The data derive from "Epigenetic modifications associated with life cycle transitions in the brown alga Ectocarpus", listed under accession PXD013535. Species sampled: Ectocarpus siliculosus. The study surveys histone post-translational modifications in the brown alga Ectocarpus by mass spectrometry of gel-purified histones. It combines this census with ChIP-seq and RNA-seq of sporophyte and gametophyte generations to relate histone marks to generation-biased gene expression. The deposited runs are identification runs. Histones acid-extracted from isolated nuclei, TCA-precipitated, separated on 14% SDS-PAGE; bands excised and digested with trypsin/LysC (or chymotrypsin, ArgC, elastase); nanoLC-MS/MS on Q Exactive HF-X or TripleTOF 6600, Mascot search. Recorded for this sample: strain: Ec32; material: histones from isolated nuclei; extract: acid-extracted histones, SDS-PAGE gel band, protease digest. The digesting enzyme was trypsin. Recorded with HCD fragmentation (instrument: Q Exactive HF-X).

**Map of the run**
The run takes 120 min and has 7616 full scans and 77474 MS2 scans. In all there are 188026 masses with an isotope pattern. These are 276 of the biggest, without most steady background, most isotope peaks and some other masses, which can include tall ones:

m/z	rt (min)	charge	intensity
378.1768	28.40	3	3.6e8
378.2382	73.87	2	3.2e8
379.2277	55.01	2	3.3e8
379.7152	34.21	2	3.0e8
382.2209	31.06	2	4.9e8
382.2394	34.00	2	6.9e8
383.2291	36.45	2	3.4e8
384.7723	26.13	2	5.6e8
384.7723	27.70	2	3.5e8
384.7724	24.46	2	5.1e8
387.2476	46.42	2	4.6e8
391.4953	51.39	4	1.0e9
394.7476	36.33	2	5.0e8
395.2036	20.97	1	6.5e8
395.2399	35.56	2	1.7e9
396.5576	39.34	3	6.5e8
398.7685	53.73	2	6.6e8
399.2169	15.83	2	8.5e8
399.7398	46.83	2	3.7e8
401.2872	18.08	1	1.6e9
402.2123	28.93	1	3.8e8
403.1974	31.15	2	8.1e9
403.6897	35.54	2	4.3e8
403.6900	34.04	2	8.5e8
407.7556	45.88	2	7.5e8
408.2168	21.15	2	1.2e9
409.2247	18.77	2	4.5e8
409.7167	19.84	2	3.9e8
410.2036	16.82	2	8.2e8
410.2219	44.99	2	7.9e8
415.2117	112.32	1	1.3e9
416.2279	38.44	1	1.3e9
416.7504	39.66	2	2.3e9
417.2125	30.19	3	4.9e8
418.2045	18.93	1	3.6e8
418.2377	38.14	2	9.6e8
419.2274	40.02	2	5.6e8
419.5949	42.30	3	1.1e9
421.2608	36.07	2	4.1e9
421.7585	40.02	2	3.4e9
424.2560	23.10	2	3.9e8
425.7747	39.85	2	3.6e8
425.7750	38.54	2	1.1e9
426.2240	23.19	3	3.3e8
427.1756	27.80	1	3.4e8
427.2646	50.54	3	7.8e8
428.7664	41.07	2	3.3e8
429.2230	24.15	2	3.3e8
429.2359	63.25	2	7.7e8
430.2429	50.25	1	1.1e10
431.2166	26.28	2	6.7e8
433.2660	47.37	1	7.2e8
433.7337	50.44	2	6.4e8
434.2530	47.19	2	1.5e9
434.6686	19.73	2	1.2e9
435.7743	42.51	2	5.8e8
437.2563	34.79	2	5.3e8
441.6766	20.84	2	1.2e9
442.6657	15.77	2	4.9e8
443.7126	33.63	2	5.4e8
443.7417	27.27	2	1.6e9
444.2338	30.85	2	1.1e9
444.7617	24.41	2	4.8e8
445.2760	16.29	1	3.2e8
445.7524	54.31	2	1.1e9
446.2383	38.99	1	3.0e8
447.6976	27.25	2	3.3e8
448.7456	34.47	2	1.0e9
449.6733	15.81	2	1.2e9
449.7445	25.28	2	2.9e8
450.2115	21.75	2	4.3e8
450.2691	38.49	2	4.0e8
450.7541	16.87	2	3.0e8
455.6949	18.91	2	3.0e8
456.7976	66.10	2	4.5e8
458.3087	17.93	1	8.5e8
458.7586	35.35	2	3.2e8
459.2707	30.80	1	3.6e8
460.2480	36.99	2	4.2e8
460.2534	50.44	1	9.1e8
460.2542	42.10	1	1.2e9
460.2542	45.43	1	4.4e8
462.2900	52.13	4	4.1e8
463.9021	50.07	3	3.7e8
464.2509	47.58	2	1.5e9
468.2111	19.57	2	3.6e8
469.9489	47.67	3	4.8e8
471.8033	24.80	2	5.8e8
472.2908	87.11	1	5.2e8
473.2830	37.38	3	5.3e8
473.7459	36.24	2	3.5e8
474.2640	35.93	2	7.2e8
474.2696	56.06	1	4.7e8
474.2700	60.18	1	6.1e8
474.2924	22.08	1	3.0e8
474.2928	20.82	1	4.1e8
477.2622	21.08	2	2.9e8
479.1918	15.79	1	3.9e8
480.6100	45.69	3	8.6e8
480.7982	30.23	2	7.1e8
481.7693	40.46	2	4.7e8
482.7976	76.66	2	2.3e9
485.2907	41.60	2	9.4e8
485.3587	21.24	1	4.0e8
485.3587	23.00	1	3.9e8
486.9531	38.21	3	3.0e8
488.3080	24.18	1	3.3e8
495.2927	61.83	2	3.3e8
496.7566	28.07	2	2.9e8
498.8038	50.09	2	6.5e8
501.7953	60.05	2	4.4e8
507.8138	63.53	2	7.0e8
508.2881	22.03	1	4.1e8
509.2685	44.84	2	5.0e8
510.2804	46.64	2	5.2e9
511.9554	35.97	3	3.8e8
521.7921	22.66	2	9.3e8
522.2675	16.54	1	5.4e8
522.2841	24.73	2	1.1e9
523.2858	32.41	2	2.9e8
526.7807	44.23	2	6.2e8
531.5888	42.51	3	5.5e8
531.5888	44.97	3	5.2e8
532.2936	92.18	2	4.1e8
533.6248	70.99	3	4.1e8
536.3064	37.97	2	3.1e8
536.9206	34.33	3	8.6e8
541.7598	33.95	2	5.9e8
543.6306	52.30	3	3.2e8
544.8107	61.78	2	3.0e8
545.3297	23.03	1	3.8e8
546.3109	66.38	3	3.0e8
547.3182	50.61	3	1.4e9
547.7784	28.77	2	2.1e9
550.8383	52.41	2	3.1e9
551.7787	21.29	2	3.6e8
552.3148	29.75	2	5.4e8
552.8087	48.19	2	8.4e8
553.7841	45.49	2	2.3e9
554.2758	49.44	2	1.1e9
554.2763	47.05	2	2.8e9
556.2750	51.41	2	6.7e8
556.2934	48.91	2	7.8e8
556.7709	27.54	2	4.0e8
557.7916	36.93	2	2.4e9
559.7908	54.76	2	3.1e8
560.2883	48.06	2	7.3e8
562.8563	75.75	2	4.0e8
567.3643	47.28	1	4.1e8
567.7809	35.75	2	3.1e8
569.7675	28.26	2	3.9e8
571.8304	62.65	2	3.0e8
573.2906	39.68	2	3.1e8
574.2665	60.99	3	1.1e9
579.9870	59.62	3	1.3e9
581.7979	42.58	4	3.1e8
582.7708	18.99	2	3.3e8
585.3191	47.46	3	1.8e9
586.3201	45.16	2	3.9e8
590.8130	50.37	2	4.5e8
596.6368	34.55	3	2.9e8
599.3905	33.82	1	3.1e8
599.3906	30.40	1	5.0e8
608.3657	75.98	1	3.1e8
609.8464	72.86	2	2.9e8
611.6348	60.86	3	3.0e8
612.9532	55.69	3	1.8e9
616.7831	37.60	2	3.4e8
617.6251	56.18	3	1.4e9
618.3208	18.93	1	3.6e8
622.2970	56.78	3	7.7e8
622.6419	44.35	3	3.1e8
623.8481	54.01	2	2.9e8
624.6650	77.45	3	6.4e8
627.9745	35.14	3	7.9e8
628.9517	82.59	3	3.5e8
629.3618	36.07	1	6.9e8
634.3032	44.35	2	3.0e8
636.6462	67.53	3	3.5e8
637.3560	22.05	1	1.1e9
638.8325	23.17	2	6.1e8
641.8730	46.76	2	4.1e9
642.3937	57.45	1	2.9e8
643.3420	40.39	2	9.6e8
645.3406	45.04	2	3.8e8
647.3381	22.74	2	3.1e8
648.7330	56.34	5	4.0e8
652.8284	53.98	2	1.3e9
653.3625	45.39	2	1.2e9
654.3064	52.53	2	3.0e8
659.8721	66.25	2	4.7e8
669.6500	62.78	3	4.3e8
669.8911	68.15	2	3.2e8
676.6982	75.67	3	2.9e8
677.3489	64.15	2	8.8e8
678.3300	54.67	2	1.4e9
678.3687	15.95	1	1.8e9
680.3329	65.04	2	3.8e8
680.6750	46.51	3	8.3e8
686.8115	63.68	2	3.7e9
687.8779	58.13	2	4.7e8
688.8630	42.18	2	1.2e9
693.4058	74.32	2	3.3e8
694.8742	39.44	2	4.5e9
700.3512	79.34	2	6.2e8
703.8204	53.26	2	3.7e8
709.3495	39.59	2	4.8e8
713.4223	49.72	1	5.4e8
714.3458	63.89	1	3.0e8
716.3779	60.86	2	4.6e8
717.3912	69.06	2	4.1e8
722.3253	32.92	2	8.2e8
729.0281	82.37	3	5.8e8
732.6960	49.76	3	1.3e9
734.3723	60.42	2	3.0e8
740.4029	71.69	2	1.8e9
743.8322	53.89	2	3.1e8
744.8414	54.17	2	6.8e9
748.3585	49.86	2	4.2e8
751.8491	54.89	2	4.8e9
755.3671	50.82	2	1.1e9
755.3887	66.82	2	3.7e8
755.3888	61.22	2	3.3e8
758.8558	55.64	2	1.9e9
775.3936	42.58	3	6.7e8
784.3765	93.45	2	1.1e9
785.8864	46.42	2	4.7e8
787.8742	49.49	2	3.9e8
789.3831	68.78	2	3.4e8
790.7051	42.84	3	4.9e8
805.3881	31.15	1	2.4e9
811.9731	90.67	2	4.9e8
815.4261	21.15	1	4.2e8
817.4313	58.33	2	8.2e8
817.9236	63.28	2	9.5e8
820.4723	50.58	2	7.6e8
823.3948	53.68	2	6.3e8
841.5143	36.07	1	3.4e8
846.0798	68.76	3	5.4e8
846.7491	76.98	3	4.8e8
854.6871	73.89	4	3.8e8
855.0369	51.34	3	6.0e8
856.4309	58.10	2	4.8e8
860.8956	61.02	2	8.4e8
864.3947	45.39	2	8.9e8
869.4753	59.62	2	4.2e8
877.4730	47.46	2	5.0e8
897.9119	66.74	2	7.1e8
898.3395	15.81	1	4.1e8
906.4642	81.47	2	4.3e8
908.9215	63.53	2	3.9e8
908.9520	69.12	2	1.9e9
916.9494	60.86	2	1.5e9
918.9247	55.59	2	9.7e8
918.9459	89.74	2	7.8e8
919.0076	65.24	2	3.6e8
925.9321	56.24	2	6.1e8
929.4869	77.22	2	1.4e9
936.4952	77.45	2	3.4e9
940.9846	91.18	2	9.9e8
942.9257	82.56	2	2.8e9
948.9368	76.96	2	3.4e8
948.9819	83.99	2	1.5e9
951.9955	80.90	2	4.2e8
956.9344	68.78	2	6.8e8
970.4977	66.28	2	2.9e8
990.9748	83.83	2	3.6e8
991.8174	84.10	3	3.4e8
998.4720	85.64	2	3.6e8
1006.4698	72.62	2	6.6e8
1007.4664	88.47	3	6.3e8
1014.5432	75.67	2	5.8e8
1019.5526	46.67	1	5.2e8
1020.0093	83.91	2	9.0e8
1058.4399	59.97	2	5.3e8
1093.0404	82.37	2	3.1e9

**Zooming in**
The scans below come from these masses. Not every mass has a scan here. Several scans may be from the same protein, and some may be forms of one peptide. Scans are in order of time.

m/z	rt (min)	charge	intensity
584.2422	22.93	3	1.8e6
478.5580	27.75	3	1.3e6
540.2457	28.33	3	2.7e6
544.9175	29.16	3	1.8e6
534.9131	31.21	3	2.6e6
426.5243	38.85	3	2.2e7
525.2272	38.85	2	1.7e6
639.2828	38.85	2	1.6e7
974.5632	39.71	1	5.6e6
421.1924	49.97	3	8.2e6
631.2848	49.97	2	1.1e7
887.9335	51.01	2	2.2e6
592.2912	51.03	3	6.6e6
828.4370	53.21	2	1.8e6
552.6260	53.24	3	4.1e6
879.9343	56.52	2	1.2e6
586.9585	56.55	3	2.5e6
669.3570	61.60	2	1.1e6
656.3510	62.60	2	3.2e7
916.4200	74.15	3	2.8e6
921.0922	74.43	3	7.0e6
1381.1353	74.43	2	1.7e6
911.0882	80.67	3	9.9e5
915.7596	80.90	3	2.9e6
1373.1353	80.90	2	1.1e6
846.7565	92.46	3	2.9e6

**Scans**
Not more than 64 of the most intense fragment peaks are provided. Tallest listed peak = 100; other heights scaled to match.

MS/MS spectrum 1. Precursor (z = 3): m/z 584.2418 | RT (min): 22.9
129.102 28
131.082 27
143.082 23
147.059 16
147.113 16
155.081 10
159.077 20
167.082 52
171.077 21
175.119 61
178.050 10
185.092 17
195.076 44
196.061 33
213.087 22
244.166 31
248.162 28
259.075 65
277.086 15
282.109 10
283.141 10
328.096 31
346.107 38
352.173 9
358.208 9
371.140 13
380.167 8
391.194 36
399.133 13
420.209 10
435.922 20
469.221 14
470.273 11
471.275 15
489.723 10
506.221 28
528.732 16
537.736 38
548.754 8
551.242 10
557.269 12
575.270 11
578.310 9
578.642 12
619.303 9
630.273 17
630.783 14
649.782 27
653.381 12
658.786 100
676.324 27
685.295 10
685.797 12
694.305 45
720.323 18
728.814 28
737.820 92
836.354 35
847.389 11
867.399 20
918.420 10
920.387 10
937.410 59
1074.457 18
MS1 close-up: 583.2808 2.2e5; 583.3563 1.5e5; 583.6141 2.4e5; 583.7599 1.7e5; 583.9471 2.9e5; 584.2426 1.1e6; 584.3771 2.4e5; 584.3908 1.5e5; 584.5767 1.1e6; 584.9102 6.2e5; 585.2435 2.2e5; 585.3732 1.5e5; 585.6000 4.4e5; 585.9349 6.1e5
Fragment annotation:
131.08: internal-SA-CO
159.08: internal-SA
175.12: y1
213.09: b2-CH4SO
259.08: b2-H2O
277.09: b2
346.11: b3-H2O
380.17: internal-GGQH
391.19: y3
506.22: y4
528.73: y9-H2O++
537.74: y9++
619.30: y5
630.27: y11++
649.78: y12-H2O++
658.79: y12++
676.32: y6
685.30: y13-H2O++
685.80: y13-NH3++
694.31: y13++
728.81: y14-H2O++
737.82: y14++
836.35: y7
920.39: y8-NH3
937.41: y8
1074.46: y9
Candidate: EM(+15.99)SAGGQHTC(+57.02)GIDTDR - 99%
Source protein: non-specific serine/threonine protein kinase (Esi_0060_0082, D8LQT3)

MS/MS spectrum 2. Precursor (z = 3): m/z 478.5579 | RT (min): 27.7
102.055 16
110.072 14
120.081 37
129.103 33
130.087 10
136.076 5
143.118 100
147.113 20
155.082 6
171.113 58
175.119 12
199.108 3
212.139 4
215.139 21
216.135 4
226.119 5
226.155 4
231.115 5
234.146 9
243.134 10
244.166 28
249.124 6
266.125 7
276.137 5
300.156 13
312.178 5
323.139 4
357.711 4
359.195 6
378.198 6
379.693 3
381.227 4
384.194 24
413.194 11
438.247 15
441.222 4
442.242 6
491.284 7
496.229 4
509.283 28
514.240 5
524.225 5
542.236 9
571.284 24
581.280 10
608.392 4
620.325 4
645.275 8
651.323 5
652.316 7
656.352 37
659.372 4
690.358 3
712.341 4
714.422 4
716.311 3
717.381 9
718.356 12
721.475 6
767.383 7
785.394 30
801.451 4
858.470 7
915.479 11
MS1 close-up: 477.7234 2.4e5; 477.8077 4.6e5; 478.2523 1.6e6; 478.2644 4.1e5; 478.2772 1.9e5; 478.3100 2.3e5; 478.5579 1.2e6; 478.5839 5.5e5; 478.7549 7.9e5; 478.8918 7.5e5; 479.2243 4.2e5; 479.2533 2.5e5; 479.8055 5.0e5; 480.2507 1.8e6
Fragment annotation:
102.06: imm(E)
110.07: imm(H)
120.08: imm(F)
175.12: y1
312.18: y2
323.14: y5++
441.22: y3
442.24: b4
571.28: b5
581.28: y5-CH4SO
645.28: y5
652.32: y6-CH4SO
690.36: a6
716.31: y6
718.36: b6
Candidate: RDLGEFAGM(+15.99)EHR - 99%
Source protein: non-specific serine/threonine protein kinase (Esi_0060_0082, D8LQT3)
Further peaks fit a co-eluting peptide: LEM(+15.99)KPTPELGSSK, charge 3, m/z 478.25; its peaks: y1 147.11, y2 234.15, b2 243.13, y4 378.20, y5 491.28, y6 620.33, y7 717.38, y9 915.48

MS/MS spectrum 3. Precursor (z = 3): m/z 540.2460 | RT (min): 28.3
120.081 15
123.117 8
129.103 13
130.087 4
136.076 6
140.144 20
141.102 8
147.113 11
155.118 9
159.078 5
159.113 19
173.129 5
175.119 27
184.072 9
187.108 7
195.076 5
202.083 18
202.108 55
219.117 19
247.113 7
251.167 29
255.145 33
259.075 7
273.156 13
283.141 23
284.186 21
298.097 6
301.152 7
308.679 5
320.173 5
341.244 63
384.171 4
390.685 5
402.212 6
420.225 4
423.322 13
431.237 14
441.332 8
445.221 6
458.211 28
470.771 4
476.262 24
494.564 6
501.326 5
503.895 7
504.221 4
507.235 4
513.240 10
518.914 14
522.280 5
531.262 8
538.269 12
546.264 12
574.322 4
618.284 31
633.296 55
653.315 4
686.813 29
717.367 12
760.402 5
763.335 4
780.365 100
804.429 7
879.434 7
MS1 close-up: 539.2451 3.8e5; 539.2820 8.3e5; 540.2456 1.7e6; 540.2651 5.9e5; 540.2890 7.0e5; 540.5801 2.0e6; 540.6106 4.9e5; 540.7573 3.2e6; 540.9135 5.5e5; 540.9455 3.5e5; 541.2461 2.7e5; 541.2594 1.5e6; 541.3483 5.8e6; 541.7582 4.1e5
Fragment annotation:
175.12: y1
219.12: a2
247.11: b2
251.17: y4++
308.68: y5++
320.17: b3-CH4SO
384.17: b3
458.21: y11+++
501.33: y4
518.91: parent-CH4SO+++
538.27: y9++
618.28: y10++
686.81: y11++
Candidate: M(+15.99)VHC(+57.02)WGSEDGLRR - 99%
Source protein: non-specific serine/threonine protein kinase (Esi_0060_0082, D8LQT3)
Further peaks fit a co-eluting peptide: GGSVFSDQQR, charge 2, m/z 540.76; its peaks: b3 202.08, b4 301.15, y3 431.24, y4 546.26, y5 633.30, y6 780.37, y7 879.43

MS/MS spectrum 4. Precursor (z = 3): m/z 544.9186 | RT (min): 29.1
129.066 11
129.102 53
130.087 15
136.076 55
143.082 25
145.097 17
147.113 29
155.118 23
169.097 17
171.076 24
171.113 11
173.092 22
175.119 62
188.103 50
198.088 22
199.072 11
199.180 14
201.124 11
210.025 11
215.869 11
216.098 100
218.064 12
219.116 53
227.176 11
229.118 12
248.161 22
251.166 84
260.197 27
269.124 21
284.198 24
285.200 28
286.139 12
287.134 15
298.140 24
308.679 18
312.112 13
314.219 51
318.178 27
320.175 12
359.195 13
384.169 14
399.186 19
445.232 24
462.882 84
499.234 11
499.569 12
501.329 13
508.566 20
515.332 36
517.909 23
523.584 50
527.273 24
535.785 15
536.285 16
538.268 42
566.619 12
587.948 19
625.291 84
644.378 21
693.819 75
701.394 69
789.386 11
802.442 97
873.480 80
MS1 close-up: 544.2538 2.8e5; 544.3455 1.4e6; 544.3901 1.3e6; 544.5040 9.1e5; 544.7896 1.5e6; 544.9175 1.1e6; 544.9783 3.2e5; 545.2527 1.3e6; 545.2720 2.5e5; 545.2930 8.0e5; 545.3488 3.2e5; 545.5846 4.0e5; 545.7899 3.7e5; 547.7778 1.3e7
Compared with scan 3, this peptide measures about 14.02 Da heavier. The peaks in common include scan 3's b3, y1, y4, y4++, y5++ and y9++. Shifted by that mass, divided by the ion's charge: that scan's y10++ to 625.29, y11++ to 693.82, y11+++ to 462.88.
Fragment annotation:
175.12: y1
219.12: a2
251.17: y4++
286.14: internal-DGL
308.68: y5++
384.17: b3
445.23: y8++
462.88: y11+++
501.33: y4
523.58: parent-CH4SO+++
538.27: y9++
625.29: y10++
693.82: y11++
Candidate: M(+15.99)VHC(+71.04)WGSEDGLRR - 90%
Source protein: non-specific serine/threonine protein kinase (Esi_0060_0082, D8LQT3)

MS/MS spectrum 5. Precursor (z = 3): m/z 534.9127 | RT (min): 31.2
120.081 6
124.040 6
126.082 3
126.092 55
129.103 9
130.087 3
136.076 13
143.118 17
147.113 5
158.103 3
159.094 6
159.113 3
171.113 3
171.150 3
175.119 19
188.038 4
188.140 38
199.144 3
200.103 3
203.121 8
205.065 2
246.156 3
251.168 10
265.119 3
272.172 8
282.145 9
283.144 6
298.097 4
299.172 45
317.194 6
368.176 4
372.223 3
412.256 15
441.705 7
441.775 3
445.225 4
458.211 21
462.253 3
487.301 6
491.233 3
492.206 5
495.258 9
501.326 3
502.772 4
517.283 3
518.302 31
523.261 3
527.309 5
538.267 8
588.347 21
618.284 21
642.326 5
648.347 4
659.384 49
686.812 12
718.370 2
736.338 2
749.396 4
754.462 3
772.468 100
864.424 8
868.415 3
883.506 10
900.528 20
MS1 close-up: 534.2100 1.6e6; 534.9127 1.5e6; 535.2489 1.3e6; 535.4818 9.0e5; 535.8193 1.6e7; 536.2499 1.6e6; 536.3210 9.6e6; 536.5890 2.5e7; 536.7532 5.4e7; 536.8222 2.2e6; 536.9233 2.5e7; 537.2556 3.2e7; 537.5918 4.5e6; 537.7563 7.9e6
Compared with scan 3, this peptide measures about 16.00 Da lighter. The peaks in common include that scan's y1, y4, y4++, y9++, y10++, y11++ and y11+++. Moved by the same mass: that scan's b3 to 368.18.
Fragment annotation:
159.09: imm(W)
175.12: y1
203.12: a2
251.17: y4++
368.18: b3
445.23: y8++
458.21: y11+++
491.23: y12+++
501.33: y4
538.27: y9++
618.28: y10++
686.81: y11++
Candidate: MVHC(+57.02)WGSEDGLRR - 90%
Source protein: non-specific serine/threonine protein kinase (Esi_0060_0082, D8LQT3)

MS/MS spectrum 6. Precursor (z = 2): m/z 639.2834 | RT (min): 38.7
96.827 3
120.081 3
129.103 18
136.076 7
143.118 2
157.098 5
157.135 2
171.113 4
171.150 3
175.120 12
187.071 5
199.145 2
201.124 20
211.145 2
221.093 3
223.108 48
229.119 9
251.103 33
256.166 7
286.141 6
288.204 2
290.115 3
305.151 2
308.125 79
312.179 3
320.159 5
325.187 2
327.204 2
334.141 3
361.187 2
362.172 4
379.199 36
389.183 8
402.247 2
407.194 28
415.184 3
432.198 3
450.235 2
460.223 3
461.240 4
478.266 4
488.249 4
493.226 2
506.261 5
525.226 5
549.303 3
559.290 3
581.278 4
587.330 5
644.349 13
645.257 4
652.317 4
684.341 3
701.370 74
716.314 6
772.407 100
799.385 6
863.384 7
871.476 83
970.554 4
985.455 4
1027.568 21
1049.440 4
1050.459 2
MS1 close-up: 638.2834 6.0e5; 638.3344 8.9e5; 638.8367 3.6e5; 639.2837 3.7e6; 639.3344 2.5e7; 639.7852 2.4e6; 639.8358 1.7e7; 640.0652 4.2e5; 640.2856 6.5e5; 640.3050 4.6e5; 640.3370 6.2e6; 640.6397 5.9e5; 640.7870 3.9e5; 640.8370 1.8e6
Against scan 2, the neutral mass is about 156.10 Da lighter. Shared peaks include scan 2's y1, y2 and y6. Shifted by that mass: that scan's b4 to 286.14 (b3 here), b5 to 415.18 (b4 here).
Fragment annotation:
120.08: imm(F)
175.12: y1
201.12: a2
229.12: b2
286.14: b3
312.18: y2
415.18: b4
432.20: y7++
493.23: y9-CH4SO++
525.23: y9++
581.28: y5-CH4SO
652.32: y6-CH4SO
716.31: y6
799.39: y7-CH4SO
863.38: y7
985.46: y9-CH4SO
Candidate: DLGEFAGM(+15.99)EHR - 90%
Source protein: non-specific serine/threonine protein kinase (Esi_0060_0082, D8LQT3)

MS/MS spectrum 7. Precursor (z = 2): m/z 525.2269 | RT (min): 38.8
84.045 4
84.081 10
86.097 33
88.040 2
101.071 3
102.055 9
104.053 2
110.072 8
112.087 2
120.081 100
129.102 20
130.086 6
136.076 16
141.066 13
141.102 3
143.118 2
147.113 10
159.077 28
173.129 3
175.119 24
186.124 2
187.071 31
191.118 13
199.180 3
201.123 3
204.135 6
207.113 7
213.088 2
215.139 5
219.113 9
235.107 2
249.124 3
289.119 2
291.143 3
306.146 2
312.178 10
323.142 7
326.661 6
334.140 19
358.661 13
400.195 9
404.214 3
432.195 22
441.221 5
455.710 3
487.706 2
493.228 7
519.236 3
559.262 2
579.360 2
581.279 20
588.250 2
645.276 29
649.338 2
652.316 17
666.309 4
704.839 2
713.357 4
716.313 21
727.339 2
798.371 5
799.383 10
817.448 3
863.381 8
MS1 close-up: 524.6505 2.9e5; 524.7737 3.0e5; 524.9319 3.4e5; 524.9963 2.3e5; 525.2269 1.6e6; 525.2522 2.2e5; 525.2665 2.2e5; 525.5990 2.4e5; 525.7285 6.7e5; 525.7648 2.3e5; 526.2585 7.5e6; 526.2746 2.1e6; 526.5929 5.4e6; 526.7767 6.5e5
Relative to scan 6, the neutral mass is about 228.11 Da lighter. The two peak together, so the shorter may have broken off the longer in the ion source. Shared peaks include scan 6's y1, y2, y6, y7 and y7++. Moved by the same mass: scan 6's b4 to 187.07 (b2 here).
Fragment annotation:
84.05: imm(E-H2O)
102.06: imm(E)
104.05: imm(M)
110.07: imm(H)
112.09: imm(R-NH3)
120.08: imm(F)
159.08: a2
175.12: y1
187.07: b2
191.12: internal-FA-CO
219.11: internal-FA
291.14: y5-CH4SO++
306.15: a3
312.18: y2
323.14: y5++
326.66: y6-CH4SO++
334.14: b3
358.66: y6++
400.20: y7-CH4SO++
432.20: y7++
441.22: y3
487.71: y8-H2O++
493.23: parent-CH4SO++
581.28: y5-CH4SO
588.25: y4
645.28: y5
652.32: y6-CH4SO
716.31: y6
799.38: y7-CH4SO
863.38: y7
Candidate: GEFAGM(+15.99)EHR - 99%
Source protein: non-specific serine/threonine protein kinase (Esi_0060_0082, D8LQT3)

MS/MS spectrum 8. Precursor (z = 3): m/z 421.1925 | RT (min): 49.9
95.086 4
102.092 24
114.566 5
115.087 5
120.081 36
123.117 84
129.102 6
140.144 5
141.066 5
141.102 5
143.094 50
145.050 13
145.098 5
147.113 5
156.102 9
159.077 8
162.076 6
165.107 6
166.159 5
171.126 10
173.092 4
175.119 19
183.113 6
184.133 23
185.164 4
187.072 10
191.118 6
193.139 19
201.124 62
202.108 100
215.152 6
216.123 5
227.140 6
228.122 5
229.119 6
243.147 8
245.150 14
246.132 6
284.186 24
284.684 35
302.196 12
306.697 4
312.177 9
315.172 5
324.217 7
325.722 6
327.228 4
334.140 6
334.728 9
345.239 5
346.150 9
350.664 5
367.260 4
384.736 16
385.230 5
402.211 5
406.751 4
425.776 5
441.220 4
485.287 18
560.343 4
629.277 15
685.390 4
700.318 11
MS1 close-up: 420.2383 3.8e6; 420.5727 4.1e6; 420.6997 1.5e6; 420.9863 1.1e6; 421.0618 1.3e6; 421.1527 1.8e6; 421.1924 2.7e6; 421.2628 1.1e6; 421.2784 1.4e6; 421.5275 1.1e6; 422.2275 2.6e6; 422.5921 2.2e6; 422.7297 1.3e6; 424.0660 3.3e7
Relative to scan 6, the neutral mass is about 16.00 Da lighter. Recurring here: scan 6's b2, y1 and y2. Moved by the same mass: scan 6's y6 to 700.32.
Fragment annotation:
120.08: imm(F)
175.12: y1
201.12: a2
229.12: b2
312.18: y2
350.66: y6++
441.22: y3
629.28: y5
700.32: y6
Candidate: DLGEFAGMEHR - 99%
Source protein: non-specific serine/threonine protein kinase (Esi_0060_0082, D8LQT3)

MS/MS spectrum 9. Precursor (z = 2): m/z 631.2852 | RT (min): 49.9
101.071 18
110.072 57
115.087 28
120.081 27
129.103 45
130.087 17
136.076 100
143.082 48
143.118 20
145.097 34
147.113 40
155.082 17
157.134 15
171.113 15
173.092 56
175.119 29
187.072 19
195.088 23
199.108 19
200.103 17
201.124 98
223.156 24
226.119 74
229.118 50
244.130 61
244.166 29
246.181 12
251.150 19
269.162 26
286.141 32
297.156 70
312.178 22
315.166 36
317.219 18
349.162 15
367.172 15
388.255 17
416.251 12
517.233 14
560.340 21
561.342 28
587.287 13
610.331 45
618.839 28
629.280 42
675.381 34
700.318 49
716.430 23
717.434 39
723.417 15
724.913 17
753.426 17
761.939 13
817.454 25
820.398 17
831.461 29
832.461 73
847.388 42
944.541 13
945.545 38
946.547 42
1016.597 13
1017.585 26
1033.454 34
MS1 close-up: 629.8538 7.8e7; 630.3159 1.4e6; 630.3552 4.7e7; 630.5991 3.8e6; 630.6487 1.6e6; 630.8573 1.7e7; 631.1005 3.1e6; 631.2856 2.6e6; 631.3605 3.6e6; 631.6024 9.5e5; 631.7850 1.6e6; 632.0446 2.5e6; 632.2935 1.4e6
Same neutral mass as scan 8, at another charge and at about the same time. Recurring here: scan 8's b2, y1, y2, y5 and y6.
Fragment annotation:
110.07: imm(H)
120.08: imm(F)
175.12: y1
201.12: a2
229.12: b2
286.14: b3
312.18: y2
517.23: y9++
629.28: y5
700.32: y6
847.39: y7
1033.45: y9
Candidate: DLGEFAGMEHR - 99%
Source protein: non-specific serine/threonine protein kinase (Esi_0060_0082, D8LQT3)
Further peaks fit a co-eluting peptide: AATALDGVTAAAVK, charge 2, m/z 629.85; its peaks: b2 143.08, y1 147.11, b3 244.13, y2 246.18, b4 315.17, y3 317.22, y4 388.26, y6 560.34, y8 716.43, y9 831.46, y10 944.54

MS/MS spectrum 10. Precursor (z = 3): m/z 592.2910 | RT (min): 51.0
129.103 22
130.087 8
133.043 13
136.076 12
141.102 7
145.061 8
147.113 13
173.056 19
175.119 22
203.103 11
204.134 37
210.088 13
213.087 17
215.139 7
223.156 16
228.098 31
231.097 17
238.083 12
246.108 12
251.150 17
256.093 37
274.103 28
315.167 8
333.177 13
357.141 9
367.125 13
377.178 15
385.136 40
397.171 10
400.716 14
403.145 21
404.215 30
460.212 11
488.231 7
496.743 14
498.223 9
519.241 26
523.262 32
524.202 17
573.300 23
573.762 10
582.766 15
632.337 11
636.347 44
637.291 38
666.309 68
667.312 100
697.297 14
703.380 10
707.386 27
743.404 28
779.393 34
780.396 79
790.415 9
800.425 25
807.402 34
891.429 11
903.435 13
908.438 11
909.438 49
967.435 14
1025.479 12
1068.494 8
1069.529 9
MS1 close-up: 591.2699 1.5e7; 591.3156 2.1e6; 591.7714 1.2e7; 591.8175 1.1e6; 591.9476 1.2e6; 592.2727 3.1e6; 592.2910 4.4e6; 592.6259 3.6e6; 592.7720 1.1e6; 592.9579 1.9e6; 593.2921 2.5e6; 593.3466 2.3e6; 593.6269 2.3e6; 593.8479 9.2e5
Fragment annotation:
133.04: imm(C(cam))
175.12: y1
223.16: a2
251.15: b2
377.18: y3
460.21: y4-CH4SO
523.26: b6
573.30: y5-CH4SO
636.35: b7
637.29: y5
707.39: b8
743.40: y7-CH4SO
790.42: b9-H2O
807.40: y7
903.44: y8-CH4SO
967.44: y8
1025.48: b11
1068.49: y9
Candidate: HISAGGLATC(+57.02)GILM(+15.99)SDR - 99%
Source protein: non-specific serine/threonine protein kinase (Esi_0060_0082, D8LQT3)
Further peaks fit a co-eluting peptide: DGTEIFDAEGK, charge 2, m/z 591.27; its peaks: y1 147.11, b2 173.06, y2 204.13, b3 274.10, y3 333.18, b4 403.15, y4 404.22, y5 519.24, y6 666.31, y7 779.39, y8 908.44

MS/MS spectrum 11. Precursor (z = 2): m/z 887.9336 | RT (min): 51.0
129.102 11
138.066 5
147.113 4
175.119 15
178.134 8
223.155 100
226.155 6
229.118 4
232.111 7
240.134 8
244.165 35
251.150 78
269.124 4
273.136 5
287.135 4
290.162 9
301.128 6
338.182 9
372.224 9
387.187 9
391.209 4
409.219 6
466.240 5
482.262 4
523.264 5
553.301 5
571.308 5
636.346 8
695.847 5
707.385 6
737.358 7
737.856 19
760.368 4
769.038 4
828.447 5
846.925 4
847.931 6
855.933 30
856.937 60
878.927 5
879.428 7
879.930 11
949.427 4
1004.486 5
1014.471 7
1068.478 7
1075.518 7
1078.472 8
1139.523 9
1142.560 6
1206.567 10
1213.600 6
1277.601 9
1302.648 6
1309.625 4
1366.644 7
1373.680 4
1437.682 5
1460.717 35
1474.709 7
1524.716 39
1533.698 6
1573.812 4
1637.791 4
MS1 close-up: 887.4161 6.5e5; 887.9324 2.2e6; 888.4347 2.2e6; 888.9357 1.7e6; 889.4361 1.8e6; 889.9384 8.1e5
The same neutral mass as scan 10, in a different charge state and at about the same time. Recurring here: scan 10's b2, b6, b7, b8, y1 and y9.
Fragment annotation:
175.12: y1
223.16: a2
251.15: b2
338.18: b3
391.21: b4-H2O
409.22: b4
466.24: b5
523.26: b6
636.35: b7
707.39: b8
855.93: parent-CH4SO++
878.93: parent-H2O++
879.43: parent-H2O++ M+1
879.93: parent-H2O++ M+2
949.43: y8-H2O
1004.49: y9-CH4SO
1068.48: y9
1075.52: y10-CH4SO
1139.52: y10
1302.65: y13-CH4SO
1309.63: y12
1366.64: y13
1373.68: y14-CH4SO
1437.68: y14
1460.72: y15-CH4SO
1524.72: y15
1637.79: y16
Candidate: HISAGGLATC(+57.02)GILM(+15.99)SDR - 99%
Source protein: non-specific serine/threonine protein kinase (Esi_0060_0082, D8LQT3)

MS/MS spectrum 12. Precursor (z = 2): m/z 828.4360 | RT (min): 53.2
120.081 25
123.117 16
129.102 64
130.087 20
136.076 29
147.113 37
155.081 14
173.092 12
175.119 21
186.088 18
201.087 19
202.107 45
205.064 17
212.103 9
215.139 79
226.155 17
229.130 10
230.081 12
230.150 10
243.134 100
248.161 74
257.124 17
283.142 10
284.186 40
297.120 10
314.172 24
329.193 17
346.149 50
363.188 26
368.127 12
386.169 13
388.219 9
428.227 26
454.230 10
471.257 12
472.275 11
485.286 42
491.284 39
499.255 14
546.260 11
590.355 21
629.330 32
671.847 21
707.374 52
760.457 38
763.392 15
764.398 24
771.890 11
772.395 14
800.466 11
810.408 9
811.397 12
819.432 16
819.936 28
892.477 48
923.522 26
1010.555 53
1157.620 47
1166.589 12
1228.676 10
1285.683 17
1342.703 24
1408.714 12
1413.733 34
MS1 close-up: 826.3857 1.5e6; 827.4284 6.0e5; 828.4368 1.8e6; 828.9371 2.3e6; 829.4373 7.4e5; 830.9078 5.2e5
Fragment annotation:
120.08: imm(F)
129.10: y1-H2O
130.09: y1-NH3
136.08: imm(Y)
147.11: y1
173.09: internal-EA-CO
186.09: internal-AGG
201.09: internal-EA
215.14: a2
230.15: y2-H2O
243.13: b2
248.16: y2
257.12: internal-AGGA
314.17: b3
363.19: y3
471.26: a6
491.28: y4
499.26: b6
590.36: y5
707.37: y14++
760.46: y7
771.89: y15++
772.40: y15++ M+1
819.43: parent-H2O++
819.94: parent-H2O++ M+1
923.52: y8
1010.56: y9
1157.62: y10
1285.68: y12
1342.70: y13
1408.71: b14
1413.73: y14
Candidate: LEAGGAFSYGLVKDTK - 99%
Source protein: non-specific serine/threonine protein kinase (Esi_0060_0082, D8LQT3)

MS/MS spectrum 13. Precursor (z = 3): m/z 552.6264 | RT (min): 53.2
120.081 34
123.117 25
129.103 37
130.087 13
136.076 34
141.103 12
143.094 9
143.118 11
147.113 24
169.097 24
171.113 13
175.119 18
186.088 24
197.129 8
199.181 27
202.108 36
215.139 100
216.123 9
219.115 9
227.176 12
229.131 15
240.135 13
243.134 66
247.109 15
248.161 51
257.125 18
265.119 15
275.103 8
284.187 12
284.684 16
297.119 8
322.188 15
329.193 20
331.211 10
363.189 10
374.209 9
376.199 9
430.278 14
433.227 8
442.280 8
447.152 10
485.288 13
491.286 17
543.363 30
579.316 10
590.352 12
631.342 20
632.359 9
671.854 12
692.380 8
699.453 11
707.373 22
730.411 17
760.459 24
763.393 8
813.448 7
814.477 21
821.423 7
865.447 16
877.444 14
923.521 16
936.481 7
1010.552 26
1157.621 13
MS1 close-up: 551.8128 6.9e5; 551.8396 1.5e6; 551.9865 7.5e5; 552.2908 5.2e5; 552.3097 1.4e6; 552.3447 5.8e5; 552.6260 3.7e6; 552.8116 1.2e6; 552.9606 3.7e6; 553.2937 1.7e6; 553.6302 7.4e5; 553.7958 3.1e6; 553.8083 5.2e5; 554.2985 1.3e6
Same neutral mass as scan 12, in a different charge state and at about the same time. The peaks in common include scan 12's y3, y4, y5, y7, y8, y9, y10 and y14++.
Fragment annotation:
120.08: imm(F)
129.10: y1-H2O
130.09: y1-NH3
136.08: imm(Y)
143.12: internal-GL-CO
147.11: y1
171.11: internal-GL
186.09: internal-AGG
215.14: a2
219.12: internal-AF
243.13: b2
248.16: y2
257.13: internal-AGGA
363.19: y3
491.29: y4
579.32: y10++
590.35: y5
671.85: y13++
707.37: y14++
760.46: y7
923.52: y8
1010.55: y9
1157.62: y10
Candidate: LEAGGAFSYGLVKDTK - 99%
Source protein: non-specific serine/threonine protein kinase (Esi_0060_0082, D8LQT3)

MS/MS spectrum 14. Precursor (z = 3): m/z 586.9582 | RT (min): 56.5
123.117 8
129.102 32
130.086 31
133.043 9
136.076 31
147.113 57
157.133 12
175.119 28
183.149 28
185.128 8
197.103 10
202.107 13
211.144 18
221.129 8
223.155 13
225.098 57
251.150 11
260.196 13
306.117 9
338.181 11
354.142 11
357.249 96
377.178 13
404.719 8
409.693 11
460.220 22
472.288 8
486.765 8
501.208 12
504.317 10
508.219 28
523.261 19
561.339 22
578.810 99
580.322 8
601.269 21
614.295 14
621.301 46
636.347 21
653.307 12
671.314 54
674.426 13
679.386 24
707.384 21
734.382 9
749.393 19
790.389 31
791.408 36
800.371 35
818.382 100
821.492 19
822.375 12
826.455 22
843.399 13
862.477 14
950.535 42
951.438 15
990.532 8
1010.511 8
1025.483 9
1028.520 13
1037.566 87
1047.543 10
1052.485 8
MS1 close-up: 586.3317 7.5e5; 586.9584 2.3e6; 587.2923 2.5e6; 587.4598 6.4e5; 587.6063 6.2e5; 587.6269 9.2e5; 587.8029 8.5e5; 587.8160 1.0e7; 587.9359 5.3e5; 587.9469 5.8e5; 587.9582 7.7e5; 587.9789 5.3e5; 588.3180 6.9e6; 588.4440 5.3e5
Compared with scan 10, this peptide measures about 16.00 Da lighter. Recurring here: scan 10's b2, b6, b7, b8, b11, y1 and y3. Shifted by that mass: that scan's y5 to 621.30, y7 to 791.41, y8 to 951.44, y9 to 1052.49.
Fragment annotation:
133.04: imm(C(cam))
175.12: y1
223.16: a2
251.15: b2
338.18: b3
377.18: y3
404.72: b9++
508.22: y4
523.26: b6
621.30: y5
636.35: b7
679.39: a8
707.38: b8
734.38: y6
791.41: y7
951.44: y8
1025.48: b11
1052.49: y9
Candidate: HISAGGLATC(+57.02)GILMSDR - 99%
Source protein: non-specific serine/threonine protein kinase (Esi_0060_0082, D8LQT3)
Further peaks fit a co-eluting peptide: HSEFIGFPIK, charge 2, m/z 587.82; its peaks: y1 147.11, b2 225.10, y2 260.20, b3 354.14, y3 357.25, b4 501.21, y4 504.32, y5 561.34, b5 614.30, b6 671.31, y6 674.43, b7 818.38, y7 821.49, y8 950.54, b9 1028.52, y9 1037.57

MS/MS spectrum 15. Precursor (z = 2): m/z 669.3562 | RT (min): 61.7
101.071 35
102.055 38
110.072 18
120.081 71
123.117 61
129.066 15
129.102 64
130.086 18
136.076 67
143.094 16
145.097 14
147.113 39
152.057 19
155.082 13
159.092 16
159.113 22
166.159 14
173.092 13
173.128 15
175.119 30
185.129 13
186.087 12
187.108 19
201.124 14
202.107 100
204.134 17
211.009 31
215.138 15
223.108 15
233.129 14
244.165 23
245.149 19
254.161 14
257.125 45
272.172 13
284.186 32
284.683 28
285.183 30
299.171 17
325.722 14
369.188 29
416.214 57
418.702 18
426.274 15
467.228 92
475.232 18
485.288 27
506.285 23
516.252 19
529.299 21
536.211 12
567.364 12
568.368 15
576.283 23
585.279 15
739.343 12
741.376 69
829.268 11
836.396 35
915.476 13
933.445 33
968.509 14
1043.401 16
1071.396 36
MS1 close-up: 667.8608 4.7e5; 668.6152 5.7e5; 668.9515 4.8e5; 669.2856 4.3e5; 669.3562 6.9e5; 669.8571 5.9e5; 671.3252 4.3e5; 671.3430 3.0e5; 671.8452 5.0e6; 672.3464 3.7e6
Fragment annotation:
101.07: a2
129.07: b2
129.10: y1-H2O
130.09: y1-NH3
147.11: y1
187.11: y2-NH3
204.13: y2
257.13: b3
299.17: internal-GQL
416.21: y4
467.23: b5-NH3
529.30: y5
741.38: y7
968.51: y9
Candidate: AGQLNIPDLPDGK - 99%
Source protein: non-specific serine/threonine protein kinase (Esi_0060_0082, D8LQT3)

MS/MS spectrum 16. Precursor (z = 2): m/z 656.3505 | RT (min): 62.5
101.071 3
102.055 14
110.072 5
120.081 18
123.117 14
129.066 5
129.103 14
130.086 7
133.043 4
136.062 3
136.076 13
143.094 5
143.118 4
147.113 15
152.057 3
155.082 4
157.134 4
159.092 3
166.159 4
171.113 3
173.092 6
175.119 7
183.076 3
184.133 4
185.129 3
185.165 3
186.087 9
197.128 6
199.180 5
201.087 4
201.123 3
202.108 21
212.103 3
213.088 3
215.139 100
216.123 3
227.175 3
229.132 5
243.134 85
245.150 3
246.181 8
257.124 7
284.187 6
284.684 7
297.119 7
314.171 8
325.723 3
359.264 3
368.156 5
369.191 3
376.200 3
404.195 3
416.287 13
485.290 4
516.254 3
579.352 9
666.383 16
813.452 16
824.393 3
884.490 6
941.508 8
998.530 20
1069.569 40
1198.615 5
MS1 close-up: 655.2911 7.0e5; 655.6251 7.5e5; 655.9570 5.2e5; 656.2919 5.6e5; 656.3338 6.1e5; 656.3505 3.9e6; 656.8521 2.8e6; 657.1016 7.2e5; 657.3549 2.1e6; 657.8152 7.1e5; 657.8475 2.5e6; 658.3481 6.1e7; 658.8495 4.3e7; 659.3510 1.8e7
Relative to scan 13, this peptide measures about 344.17 Da lighter. Recurring here: scan 13's b2 and y1. Moved by the same mass: that scan's y5 to 246.18 (y2 here), y7 to 416.29 (y4 here), y8 to 579.35 (y5 here), y9 to 666.38 (y6 here), y10 to 813.45 (y7 here).
Fragment annotation:
101.07: internal-AG-CO
102.06: imm(E)
120.08: imm(F)
129.07: internal-AG
129.10: y1-H2O
130.09: y1-NH3
136.08: imm(Y)
143.12: internal-GL-CO
147.11: y1
171.11: internal-GL
173.09: internal-EA-CO
183.08: internal-EA-H2O
186.09: internal-AGG
201.09: internal-EA
215.14: a2
243.13: b2
246.18: y2
257.12: internal-AGGA
314.17: b3
359.26: y3
416.29: y4
579.35: y5
666.38: y6
813.45: y7
884.49: y8
941.51: y9
998.53: y10
1069.57: y11
1198.62: y12
Candidate: LEAGGAFSYGLVK - 99%
Source protein: non-specific serine/threonine protein kinase (Esi_0060_0082, D8LQT3)

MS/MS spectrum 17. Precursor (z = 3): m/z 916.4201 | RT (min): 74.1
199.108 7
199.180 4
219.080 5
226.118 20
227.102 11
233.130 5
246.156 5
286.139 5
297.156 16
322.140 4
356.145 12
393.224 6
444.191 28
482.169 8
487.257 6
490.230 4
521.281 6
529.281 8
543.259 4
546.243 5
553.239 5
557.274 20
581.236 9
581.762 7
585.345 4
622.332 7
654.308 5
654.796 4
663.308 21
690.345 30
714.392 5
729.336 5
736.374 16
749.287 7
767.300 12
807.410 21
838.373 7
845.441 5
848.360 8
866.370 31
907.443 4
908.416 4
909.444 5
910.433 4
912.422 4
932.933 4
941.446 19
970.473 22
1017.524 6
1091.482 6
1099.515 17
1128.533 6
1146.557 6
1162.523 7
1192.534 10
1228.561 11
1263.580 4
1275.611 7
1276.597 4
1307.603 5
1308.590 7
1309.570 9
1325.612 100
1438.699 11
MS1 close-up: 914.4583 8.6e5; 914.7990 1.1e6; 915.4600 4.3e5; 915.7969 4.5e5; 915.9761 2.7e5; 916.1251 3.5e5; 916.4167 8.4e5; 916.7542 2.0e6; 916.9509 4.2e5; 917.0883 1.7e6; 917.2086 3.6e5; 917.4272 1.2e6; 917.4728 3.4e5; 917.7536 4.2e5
Fragment annotation:
199.11: internal-PE-CO
219.08: internal-AM(+15.99)
226.12: internal-PQ
227.10: internal-PE
246.16: y2
286.14: internal-VGE
297.16: internal-PQA
322.14: b3
356.15: internal-PEE
393.22: y3
444.19: internal-PQAM(+15.99)
482.17: b4
521.28: y4
557.27: internal-PQAM(+15.99)L
581.24: b5
622.33: y5
654.31: y11-H2O++
654.80: y11-NH3++
663.31: y11++
736.37: y6
749.29: b7-H2O
767.30: b7
807.41: y7
838.37: a8
848.36: b8-H2O
866.37: b8
909.44: y16-CH4SO++
932.93: y16-NH3++
941.45: y16++
970.47: y8
1091.48: b10
1099.52: y9
1162.52: b11
1228.56: y10
1307.60: y11-H2O
1308.59: y11-NH3
1309.57: b12
1325.61: y11
1438.70: y12
Candidate: TGYC(+57.02)VGEVPQAM(+15.99)LPEEYANTQFAR - 99%
Source protein: non-specific serine/threonine protein kinase (Esi_0060_0082, D8LQT3)

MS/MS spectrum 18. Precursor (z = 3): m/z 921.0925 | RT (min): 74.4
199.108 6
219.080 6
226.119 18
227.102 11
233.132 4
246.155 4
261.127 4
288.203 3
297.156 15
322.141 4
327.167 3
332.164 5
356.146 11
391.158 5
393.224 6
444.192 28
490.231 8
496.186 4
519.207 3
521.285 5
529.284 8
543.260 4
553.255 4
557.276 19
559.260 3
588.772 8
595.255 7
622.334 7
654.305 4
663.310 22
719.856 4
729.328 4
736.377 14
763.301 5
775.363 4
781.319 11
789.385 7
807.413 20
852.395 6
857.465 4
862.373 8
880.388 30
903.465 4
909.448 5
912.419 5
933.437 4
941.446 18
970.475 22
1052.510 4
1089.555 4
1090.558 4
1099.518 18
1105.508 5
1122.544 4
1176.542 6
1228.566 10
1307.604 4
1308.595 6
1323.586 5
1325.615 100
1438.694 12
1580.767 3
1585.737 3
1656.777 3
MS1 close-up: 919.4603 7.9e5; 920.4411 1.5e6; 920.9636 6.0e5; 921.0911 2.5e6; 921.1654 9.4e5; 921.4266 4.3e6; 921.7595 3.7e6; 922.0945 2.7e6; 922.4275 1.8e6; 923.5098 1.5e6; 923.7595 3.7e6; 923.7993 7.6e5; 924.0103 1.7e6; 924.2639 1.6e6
Compared with scan 17, the neutral mass is about 14.02 Da heavier. Shared peaks include that scan's y7, y8, y9, y10, y11, y11++, y12 and y16++. Moved by the same mass: that scan's b4 to 496.19, b5 to 595.26, b7 to 781.32, b8 to 880.39, b10 to 1105.51.
Fragment annotation:
199.11: internal-PE-CO
219.08: internal-AM(+15.99)
226.12: internal-PQ
227.10: internal-PE
233.13: internal-M(+15.99)L-CO
246.16: y2
261.13: internal-M(+15.99)L
297.16: internal-PQA
322.14: b3
332.16: internal-AM(+15.99)L
356.15: internal-PEE
393.22: y3
444.19: internal-PQAM(+15.99)
496.19: b4
519.21: internal-PEEY
521.29: y4
557.28: internal-PQAM(+15.99)L
595.26: b5
622.33: y5
654.31: y11-H2O++
663.31: y11++
719.86: y12++
736.38: y6
763.30: b7-H2O
781.32: b7
807.41: y7
852.40: a8
862.37: b8-H2O
880.39: b8
909.45: y16-CH4SO++
941.45: y16++
970.48: y8
1099.52: y9
1105.51: b10
1176.54: b11
1228.57: y10
1307.60: y11-H2O
1308.60: y11-NH3
1323.59: b12
1325.62: y11
1438.69: y12
1585.74: y13
1656.78: y14
Candidate: TGYC(+71.04)VGEVPQAM(+15.99)LPEEYANTQFAR - 90%
Source protein: non-specific serine/threonine protein kinase (Esi_0060_0082, D8LQT3)

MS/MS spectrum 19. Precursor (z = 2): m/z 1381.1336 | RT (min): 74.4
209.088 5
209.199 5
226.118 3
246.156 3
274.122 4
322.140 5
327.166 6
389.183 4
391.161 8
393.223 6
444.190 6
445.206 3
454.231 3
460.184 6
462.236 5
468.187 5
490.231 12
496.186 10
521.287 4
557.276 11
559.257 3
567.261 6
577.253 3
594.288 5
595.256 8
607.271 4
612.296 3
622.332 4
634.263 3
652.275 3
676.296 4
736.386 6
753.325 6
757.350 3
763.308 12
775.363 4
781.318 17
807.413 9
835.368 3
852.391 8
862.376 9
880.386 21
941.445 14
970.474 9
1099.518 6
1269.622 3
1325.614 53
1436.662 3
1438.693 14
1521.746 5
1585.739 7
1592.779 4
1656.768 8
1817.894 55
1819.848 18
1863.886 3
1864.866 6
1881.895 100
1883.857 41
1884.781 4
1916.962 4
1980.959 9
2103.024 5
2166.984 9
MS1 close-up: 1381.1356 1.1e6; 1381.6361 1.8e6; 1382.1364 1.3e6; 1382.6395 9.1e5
The same neutral mass as scan 18, in a different charge state and at about the same time. The peaks in common include that scan's y7, y8, y9, y11, y12, y13, y14 and y16++.
Fragment annotation:
226.12: internal-PQ
246.16: y2
274.12: internal-C(+71.04)V
322.14: b3
393.22: y3
444.19: internal-PQAM(+15.99)
454.23: internal-EVPQ
460.18: internal-C(+71.04)VGE
496.19: b4
521.29: y4
557.28: internal-PQAM(+15.99)L
567.26: a5
577.25: b5-H2O
595.26: b5
622.33: y5
634.26: b6-H2O
652.28: b6
753.33: a7
763.31: b7-H2O
781.32: b7
807.41: y7
852.39: a8
862.38: b8-H2O
880.39: b8
941.45: y16++
970.47: y8
1099.52: y9
1325.61: y11
1436.66: b13
1438.69: y12
1585.74: y13
1592.78: y14-CH4SO
1656.77: y14
1817.89: y16-CH4SO
1863.89: y16-H2O
1864.87: y16-NH3
1881.90: y16
1916.96: y17-CH4SO
1980.96: y17
2103.02: y19-CH4SO
Candidate: TGYC(+71.04)VGEVPQAM(+15.99)LPEEYANTQFAR - 90%
Source protein: non-specific serine/threonine protein kinase (Esi_0060_0082, D8LQT3)

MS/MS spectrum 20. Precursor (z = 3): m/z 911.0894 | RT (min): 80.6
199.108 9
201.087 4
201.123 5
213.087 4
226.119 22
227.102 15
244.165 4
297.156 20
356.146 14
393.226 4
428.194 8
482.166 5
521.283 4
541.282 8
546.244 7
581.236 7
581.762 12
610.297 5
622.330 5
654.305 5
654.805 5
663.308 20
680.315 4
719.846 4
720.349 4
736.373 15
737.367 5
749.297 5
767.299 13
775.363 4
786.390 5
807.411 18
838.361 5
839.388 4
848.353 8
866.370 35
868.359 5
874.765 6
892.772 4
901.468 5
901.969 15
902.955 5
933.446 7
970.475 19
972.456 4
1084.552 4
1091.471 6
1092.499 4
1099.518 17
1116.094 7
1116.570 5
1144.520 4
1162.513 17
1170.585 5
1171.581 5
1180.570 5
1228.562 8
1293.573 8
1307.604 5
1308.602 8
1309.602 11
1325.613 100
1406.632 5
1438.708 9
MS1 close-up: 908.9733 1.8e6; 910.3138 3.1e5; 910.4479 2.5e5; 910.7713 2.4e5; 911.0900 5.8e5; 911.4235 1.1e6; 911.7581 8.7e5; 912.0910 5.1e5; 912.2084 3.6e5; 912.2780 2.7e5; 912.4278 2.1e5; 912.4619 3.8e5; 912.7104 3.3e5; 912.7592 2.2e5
Relative to scan 17, the neutral mass is about 15.99 Da lighter. Recurring here: scan 17's y6, y7, y8, y9, y10, y11, y11++ and y12. Moved by the same mass, divided by the ion's charge: that scan's b12 to 1293.57, y16++ to 933.45.
Fragment annotation:
199.11: internal-PE-CO
226.12: internal-PQ
227.10: internal-PE
297.16: internal-PQA
356.15: internal-PEE
393.23: y3
428.19: internal-PQAM
482.17: b4
521.28: y4
541.28: internal-PQAML
581.24: b5
622.33: y5
654.31: y11-H2O++
654.81: y11-NH3++
663.31: y11++
719.85: y12++
720.35: y12++ M+1
736.37: y6
749.30: b7-H2O
767.30: b7
807.41: y7
848.35: b8-H2O
866.37: b8
933.45: y16++
970.48: y8
1091.47: b10
1099.52: y9
1144.52: b11-H2O
1162.51: b11
1228.56: y10
1293.57: b12
1307.60: y11-H2O
1308.60: y11-NH3
1309.60: y11-NH3 M+1
1325.61: y11
1406.63: b13
1438.71: y12
Candidate: TGYC(+57.02)VGEVPQAMLPEEYANTQFAR - 99%
Source protein: non-specific serine/threonine protein kinase (Esi_0060_0082, D8LQT3)

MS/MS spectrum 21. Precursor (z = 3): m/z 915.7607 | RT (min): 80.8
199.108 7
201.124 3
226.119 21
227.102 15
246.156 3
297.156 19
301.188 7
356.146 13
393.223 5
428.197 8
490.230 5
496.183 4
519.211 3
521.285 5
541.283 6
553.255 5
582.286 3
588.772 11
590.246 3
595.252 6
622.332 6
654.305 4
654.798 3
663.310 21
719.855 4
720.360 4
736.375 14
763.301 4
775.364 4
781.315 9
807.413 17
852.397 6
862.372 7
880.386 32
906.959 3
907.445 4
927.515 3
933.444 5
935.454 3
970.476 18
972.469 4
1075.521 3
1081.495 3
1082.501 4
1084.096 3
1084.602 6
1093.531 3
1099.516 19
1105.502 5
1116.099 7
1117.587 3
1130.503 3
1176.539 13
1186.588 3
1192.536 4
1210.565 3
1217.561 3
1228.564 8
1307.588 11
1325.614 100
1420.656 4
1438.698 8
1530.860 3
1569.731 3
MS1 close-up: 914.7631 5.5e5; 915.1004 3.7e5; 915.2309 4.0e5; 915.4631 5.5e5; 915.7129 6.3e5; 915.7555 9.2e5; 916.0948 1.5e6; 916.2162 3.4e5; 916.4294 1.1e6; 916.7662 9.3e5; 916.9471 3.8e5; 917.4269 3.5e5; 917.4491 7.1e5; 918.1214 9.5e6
Compared with scan 20, this peptide measures about 14.01 Da heavier. Shared peaks include that scan's y8, y9, y10, y11, y11++, y12, y12++ and y16++. Moved by the same mass: that scan's b4 to 496.18, b5 to 595.25, b7 to 781.32, b8 to 880.39, b10 to 1105.50.
Fragment annotation:
199.11: internal-PE-CO
226.12: internal-PQ
227.10: internal-PE
246.16: y2
297.16: internal-PQA
356.15: internal-PEE
393.22: y3
428.20: internal-PQAM
496.18: b4
519.21: internal-PEEY
521.29: y4
541.28: internal-PQAML
590.25: internal-PEEYA
595.25: b5
622.33: y5
654.31: y11-H2O++
654.80: y11-NH3++
663.31: y11++
719.86: y12++
720.36: y12++ M+1
736.38: y6
763.30: b7-H2O
781.32: b7
807.41: y7
852.40: a8
862.37: b8-H2O
880.39: b8
933.44: y16++
970.48: y8
1081.50: y9-H2O
1082.50: y9-NH3
1099.52: y9
1105.50: b10
1176.54: b11
1210.57: y10-H2O
1228.56: y10
1307.59: b12
1325.61: y11
1420.66: b13
1438.70: y12
1569.73: y13
Candidate: TGYC(+71.04)VGEVPQAMLPEEYANTQFAR - 70%; alternatively anything else - 30%
Source protein: non-specific serine/threonine protein kinase (Esi_0060_0082, D8LQT3), if the peptide is right

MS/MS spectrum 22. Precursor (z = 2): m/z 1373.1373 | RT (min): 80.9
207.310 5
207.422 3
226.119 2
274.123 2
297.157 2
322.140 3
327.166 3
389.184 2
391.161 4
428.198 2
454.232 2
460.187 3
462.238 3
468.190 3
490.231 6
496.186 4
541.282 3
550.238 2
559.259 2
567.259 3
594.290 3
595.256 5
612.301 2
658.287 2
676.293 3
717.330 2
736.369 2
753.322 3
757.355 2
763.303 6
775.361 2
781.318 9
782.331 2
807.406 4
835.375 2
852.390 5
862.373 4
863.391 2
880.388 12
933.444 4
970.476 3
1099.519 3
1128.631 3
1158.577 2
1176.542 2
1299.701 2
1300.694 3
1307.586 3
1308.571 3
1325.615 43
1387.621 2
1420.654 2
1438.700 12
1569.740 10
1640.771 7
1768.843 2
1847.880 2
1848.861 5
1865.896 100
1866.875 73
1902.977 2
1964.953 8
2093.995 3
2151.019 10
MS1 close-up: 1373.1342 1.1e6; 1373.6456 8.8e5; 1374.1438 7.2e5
Compared with scan 20, this peptide measures about 14.01 Da heavier. Shared peaks include scan 20's y6, y7, y8, y9, y11, y12 and y16++. Moved by the same mass: that scan's b4 to 496.19, b5 to 595.26, b7 to 781.32, b8 to 880.39, b11 to 1176.54.
Fragment annotation:
226.12: internal-PQ
274.12: internal-C(+71.04)V
297.16: internal-PQA
322.14: b3
428.20: internal-PQAM
454.23: internal-EVPQ
460.19: internal-C(+71.04)VGE
468.19: a4
496.19: b4
541.28: internal-PQAML
567.26: a5
595.26: b5
736.37: y6
753.32: a7
763.30: b7-H2O
781.32: b7
807.41: y7
852.39: a8
862.37: b8-H2O
880.39: b8
933.44: y16++
970.48: y8
1099.52: y9
1176.54: b11
1307.59: b12
1325.62: y11
1420.65: b13
1438.70: y12
1569.74: y13
1640.77: y14
1768.84: y15
1847.88: y16-H2O
1848.86: y16-NH3
1865.90: y16
1964.95: y17
2094.00: y18
2151.02: y19
Candidate: TGYC(+71.04)VGEVPQAMLPEEYANTQFAR - 90%
Source protein: non-specific serine/threonine protein kinase (Esi_0060_0082, D8LQT3)

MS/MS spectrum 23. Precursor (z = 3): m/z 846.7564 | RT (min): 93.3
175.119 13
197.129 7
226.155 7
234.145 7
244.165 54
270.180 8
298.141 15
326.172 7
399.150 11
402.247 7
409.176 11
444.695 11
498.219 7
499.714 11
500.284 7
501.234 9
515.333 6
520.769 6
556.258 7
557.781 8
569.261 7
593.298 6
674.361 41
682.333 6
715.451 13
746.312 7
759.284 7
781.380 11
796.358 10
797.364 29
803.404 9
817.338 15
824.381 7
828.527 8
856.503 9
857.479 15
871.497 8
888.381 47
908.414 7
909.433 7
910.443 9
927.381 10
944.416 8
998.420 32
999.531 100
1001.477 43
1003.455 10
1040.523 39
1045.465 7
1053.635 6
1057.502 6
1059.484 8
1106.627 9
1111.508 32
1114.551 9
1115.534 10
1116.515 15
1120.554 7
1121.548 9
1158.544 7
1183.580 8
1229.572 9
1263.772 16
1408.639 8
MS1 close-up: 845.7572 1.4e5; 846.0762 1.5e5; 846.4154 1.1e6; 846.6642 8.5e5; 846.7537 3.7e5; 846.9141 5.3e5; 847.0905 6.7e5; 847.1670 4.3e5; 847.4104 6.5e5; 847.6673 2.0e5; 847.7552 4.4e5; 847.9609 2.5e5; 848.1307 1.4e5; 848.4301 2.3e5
Fragment annotation:
175.12: y1
326.17: internal-PVE
399.15: internal-EGDP
674.36: y6
803.40: y7
927.38: b9
998.42: b10
999.53: y9
1111.51: b11
1408.64: b14-H2O
Candidate: W(+15.99)GPTEGDPAAIVESIPVEPPTGFR - 25%; alternatively WGP(+15.99)TEGDPAAIVESIPVEPPTGFR - 5%; alternatively anything else - 70%
Source protein: non-specific serine/threonine protein kinase (Esi_0060_0082, D8LQT3), if the peptide is right

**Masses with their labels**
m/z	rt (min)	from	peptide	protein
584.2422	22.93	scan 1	EM(+15.99)SAGGQHTC(+57.02)GIDTDR	non-specific serine/threonine protein kinase (D8LQT3)
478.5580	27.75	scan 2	RDLGEFAGM(+15.99)EHR	non-specific serine/threonine protein kinase (D8LQT3)
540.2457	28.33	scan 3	M(+15.99)VHC(+57.02)WGSEDGLRR	non-specific serine/threonine protein kinase (D8LQT3)
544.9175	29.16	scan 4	M(+15.99)VHC(+71.04)WGSEDGLRR	non-specific serine/threonine protein kinase (D8LQT3)
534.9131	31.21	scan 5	MVHC(+57.02)WGSEDGLRR	non-specific serine/threonine protein kinase (D8LQT3)
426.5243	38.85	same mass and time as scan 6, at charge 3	DLGEFAGM(+15.99)EHR	non-specific serine/threonine protein kinase (D8LQT3)
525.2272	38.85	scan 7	GEFAGM(+15.99)EHR	non-specific serine/threonine protein kinase (D8LQT3)
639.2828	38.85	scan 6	DLGEFAGM(+15.99)EHR	non-specific serine/threonine protein kinase (D8LQT3)
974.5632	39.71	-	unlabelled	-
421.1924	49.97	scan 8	DLGEFAGMEHR	non-specific serine/threonine protein kinase (D8LQT3)
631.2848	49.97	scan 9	DLGEFAGMEHR	non-specific serine/threonine protein kinase (D8LQT3)
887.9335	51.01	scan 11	HISAGGLATC(+57.02)GILM(+15.99)SDR	non-specific serine/threonine protein kinase (D8LQT3)
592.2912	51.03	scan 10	HISAGGLATC(+57.02)GILM(+15.99)SDR	non-specific serine/threonine protein kinase (D8LQT3)
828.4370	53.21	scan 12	LEAGGAFSYGLVKDTK	non-specific serine/threonine protein kinase (D8LQT3)
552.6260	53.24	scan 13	LEAGGAFSYGLVKDTK	non-specific serine/threonine protein kinase (D8LQT3)
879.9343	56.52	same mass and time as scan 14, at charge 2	HISAGGLATC(+57.02)GILMSDR	non-specific serine/threonine protein kinase (D8LQT3)
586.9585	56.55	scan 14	HISAGGLATC(+57.02)GILMSDR	non-specific serine/threonine protein kinase (D8LQT3)
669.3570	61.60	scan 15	AGQLNIPDLPDGK	non-specific serine/threonine protein kinase (D8LQT3)
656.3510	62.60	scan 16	LEAGGAFSYGLVK	non-specific serine/threonine protein kinase (D8LQT3)
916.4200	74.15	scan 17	TGYC(+57.02)VGEVPQAM(+15.99)LPEEYANTQFAR	non-specific serine/threonine protein kinase (D8LQT3)
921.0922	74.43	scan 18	TGYC(+71.04)VGEVPQAM(+15.99)LPEEYANTQFAR	non-specific serine/threonine protein kinase (D8LQT3)
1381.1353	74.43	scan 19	TGYC(+71.04)VGEVPQAM(+15.99)LPEEYANTQFAR	non-specific serine/threonine protein kinase (D8LQT3)
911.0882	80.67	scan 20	TGYC(+57.02)VGEVPQAMLPEEYANTQFAR	non-specific serine/threonine protein kinase (D8LQT3)
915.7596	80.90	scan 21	TGYC(+71.04)VGEVPQAMLPEEYANTQFAR (uncertain)	non-specific serine/threonine protein kinase (D8LQT3), if the peptide is right
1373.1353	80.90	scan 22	TGYC(+71.04)VGEVPQAMLPEEYANTQFAR	non-specific serine/threonine protein kinase (D8LQT3)
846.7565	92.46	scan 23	W(+15.99)GPTEGDPAAIVESIPVEPPTGFR (only a guess)	non-specific serine/threonine protein kinase (D8LQT3), if the peptide is right

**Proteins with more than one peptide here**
- Scans 1, 2, 3, 4, 5, 6, 7, 8, 9, 10, 11, 12, 13, 14, 15, 16, 17, 18, 19, 20 and 22: 10 peptides of non-specific serine/threonine protein kinase (Esi_0060_0082, D8LQT3). These scans cover residues 130-142 and 146-242 of its 321 residues. Scans 21 and 23 may belong here too.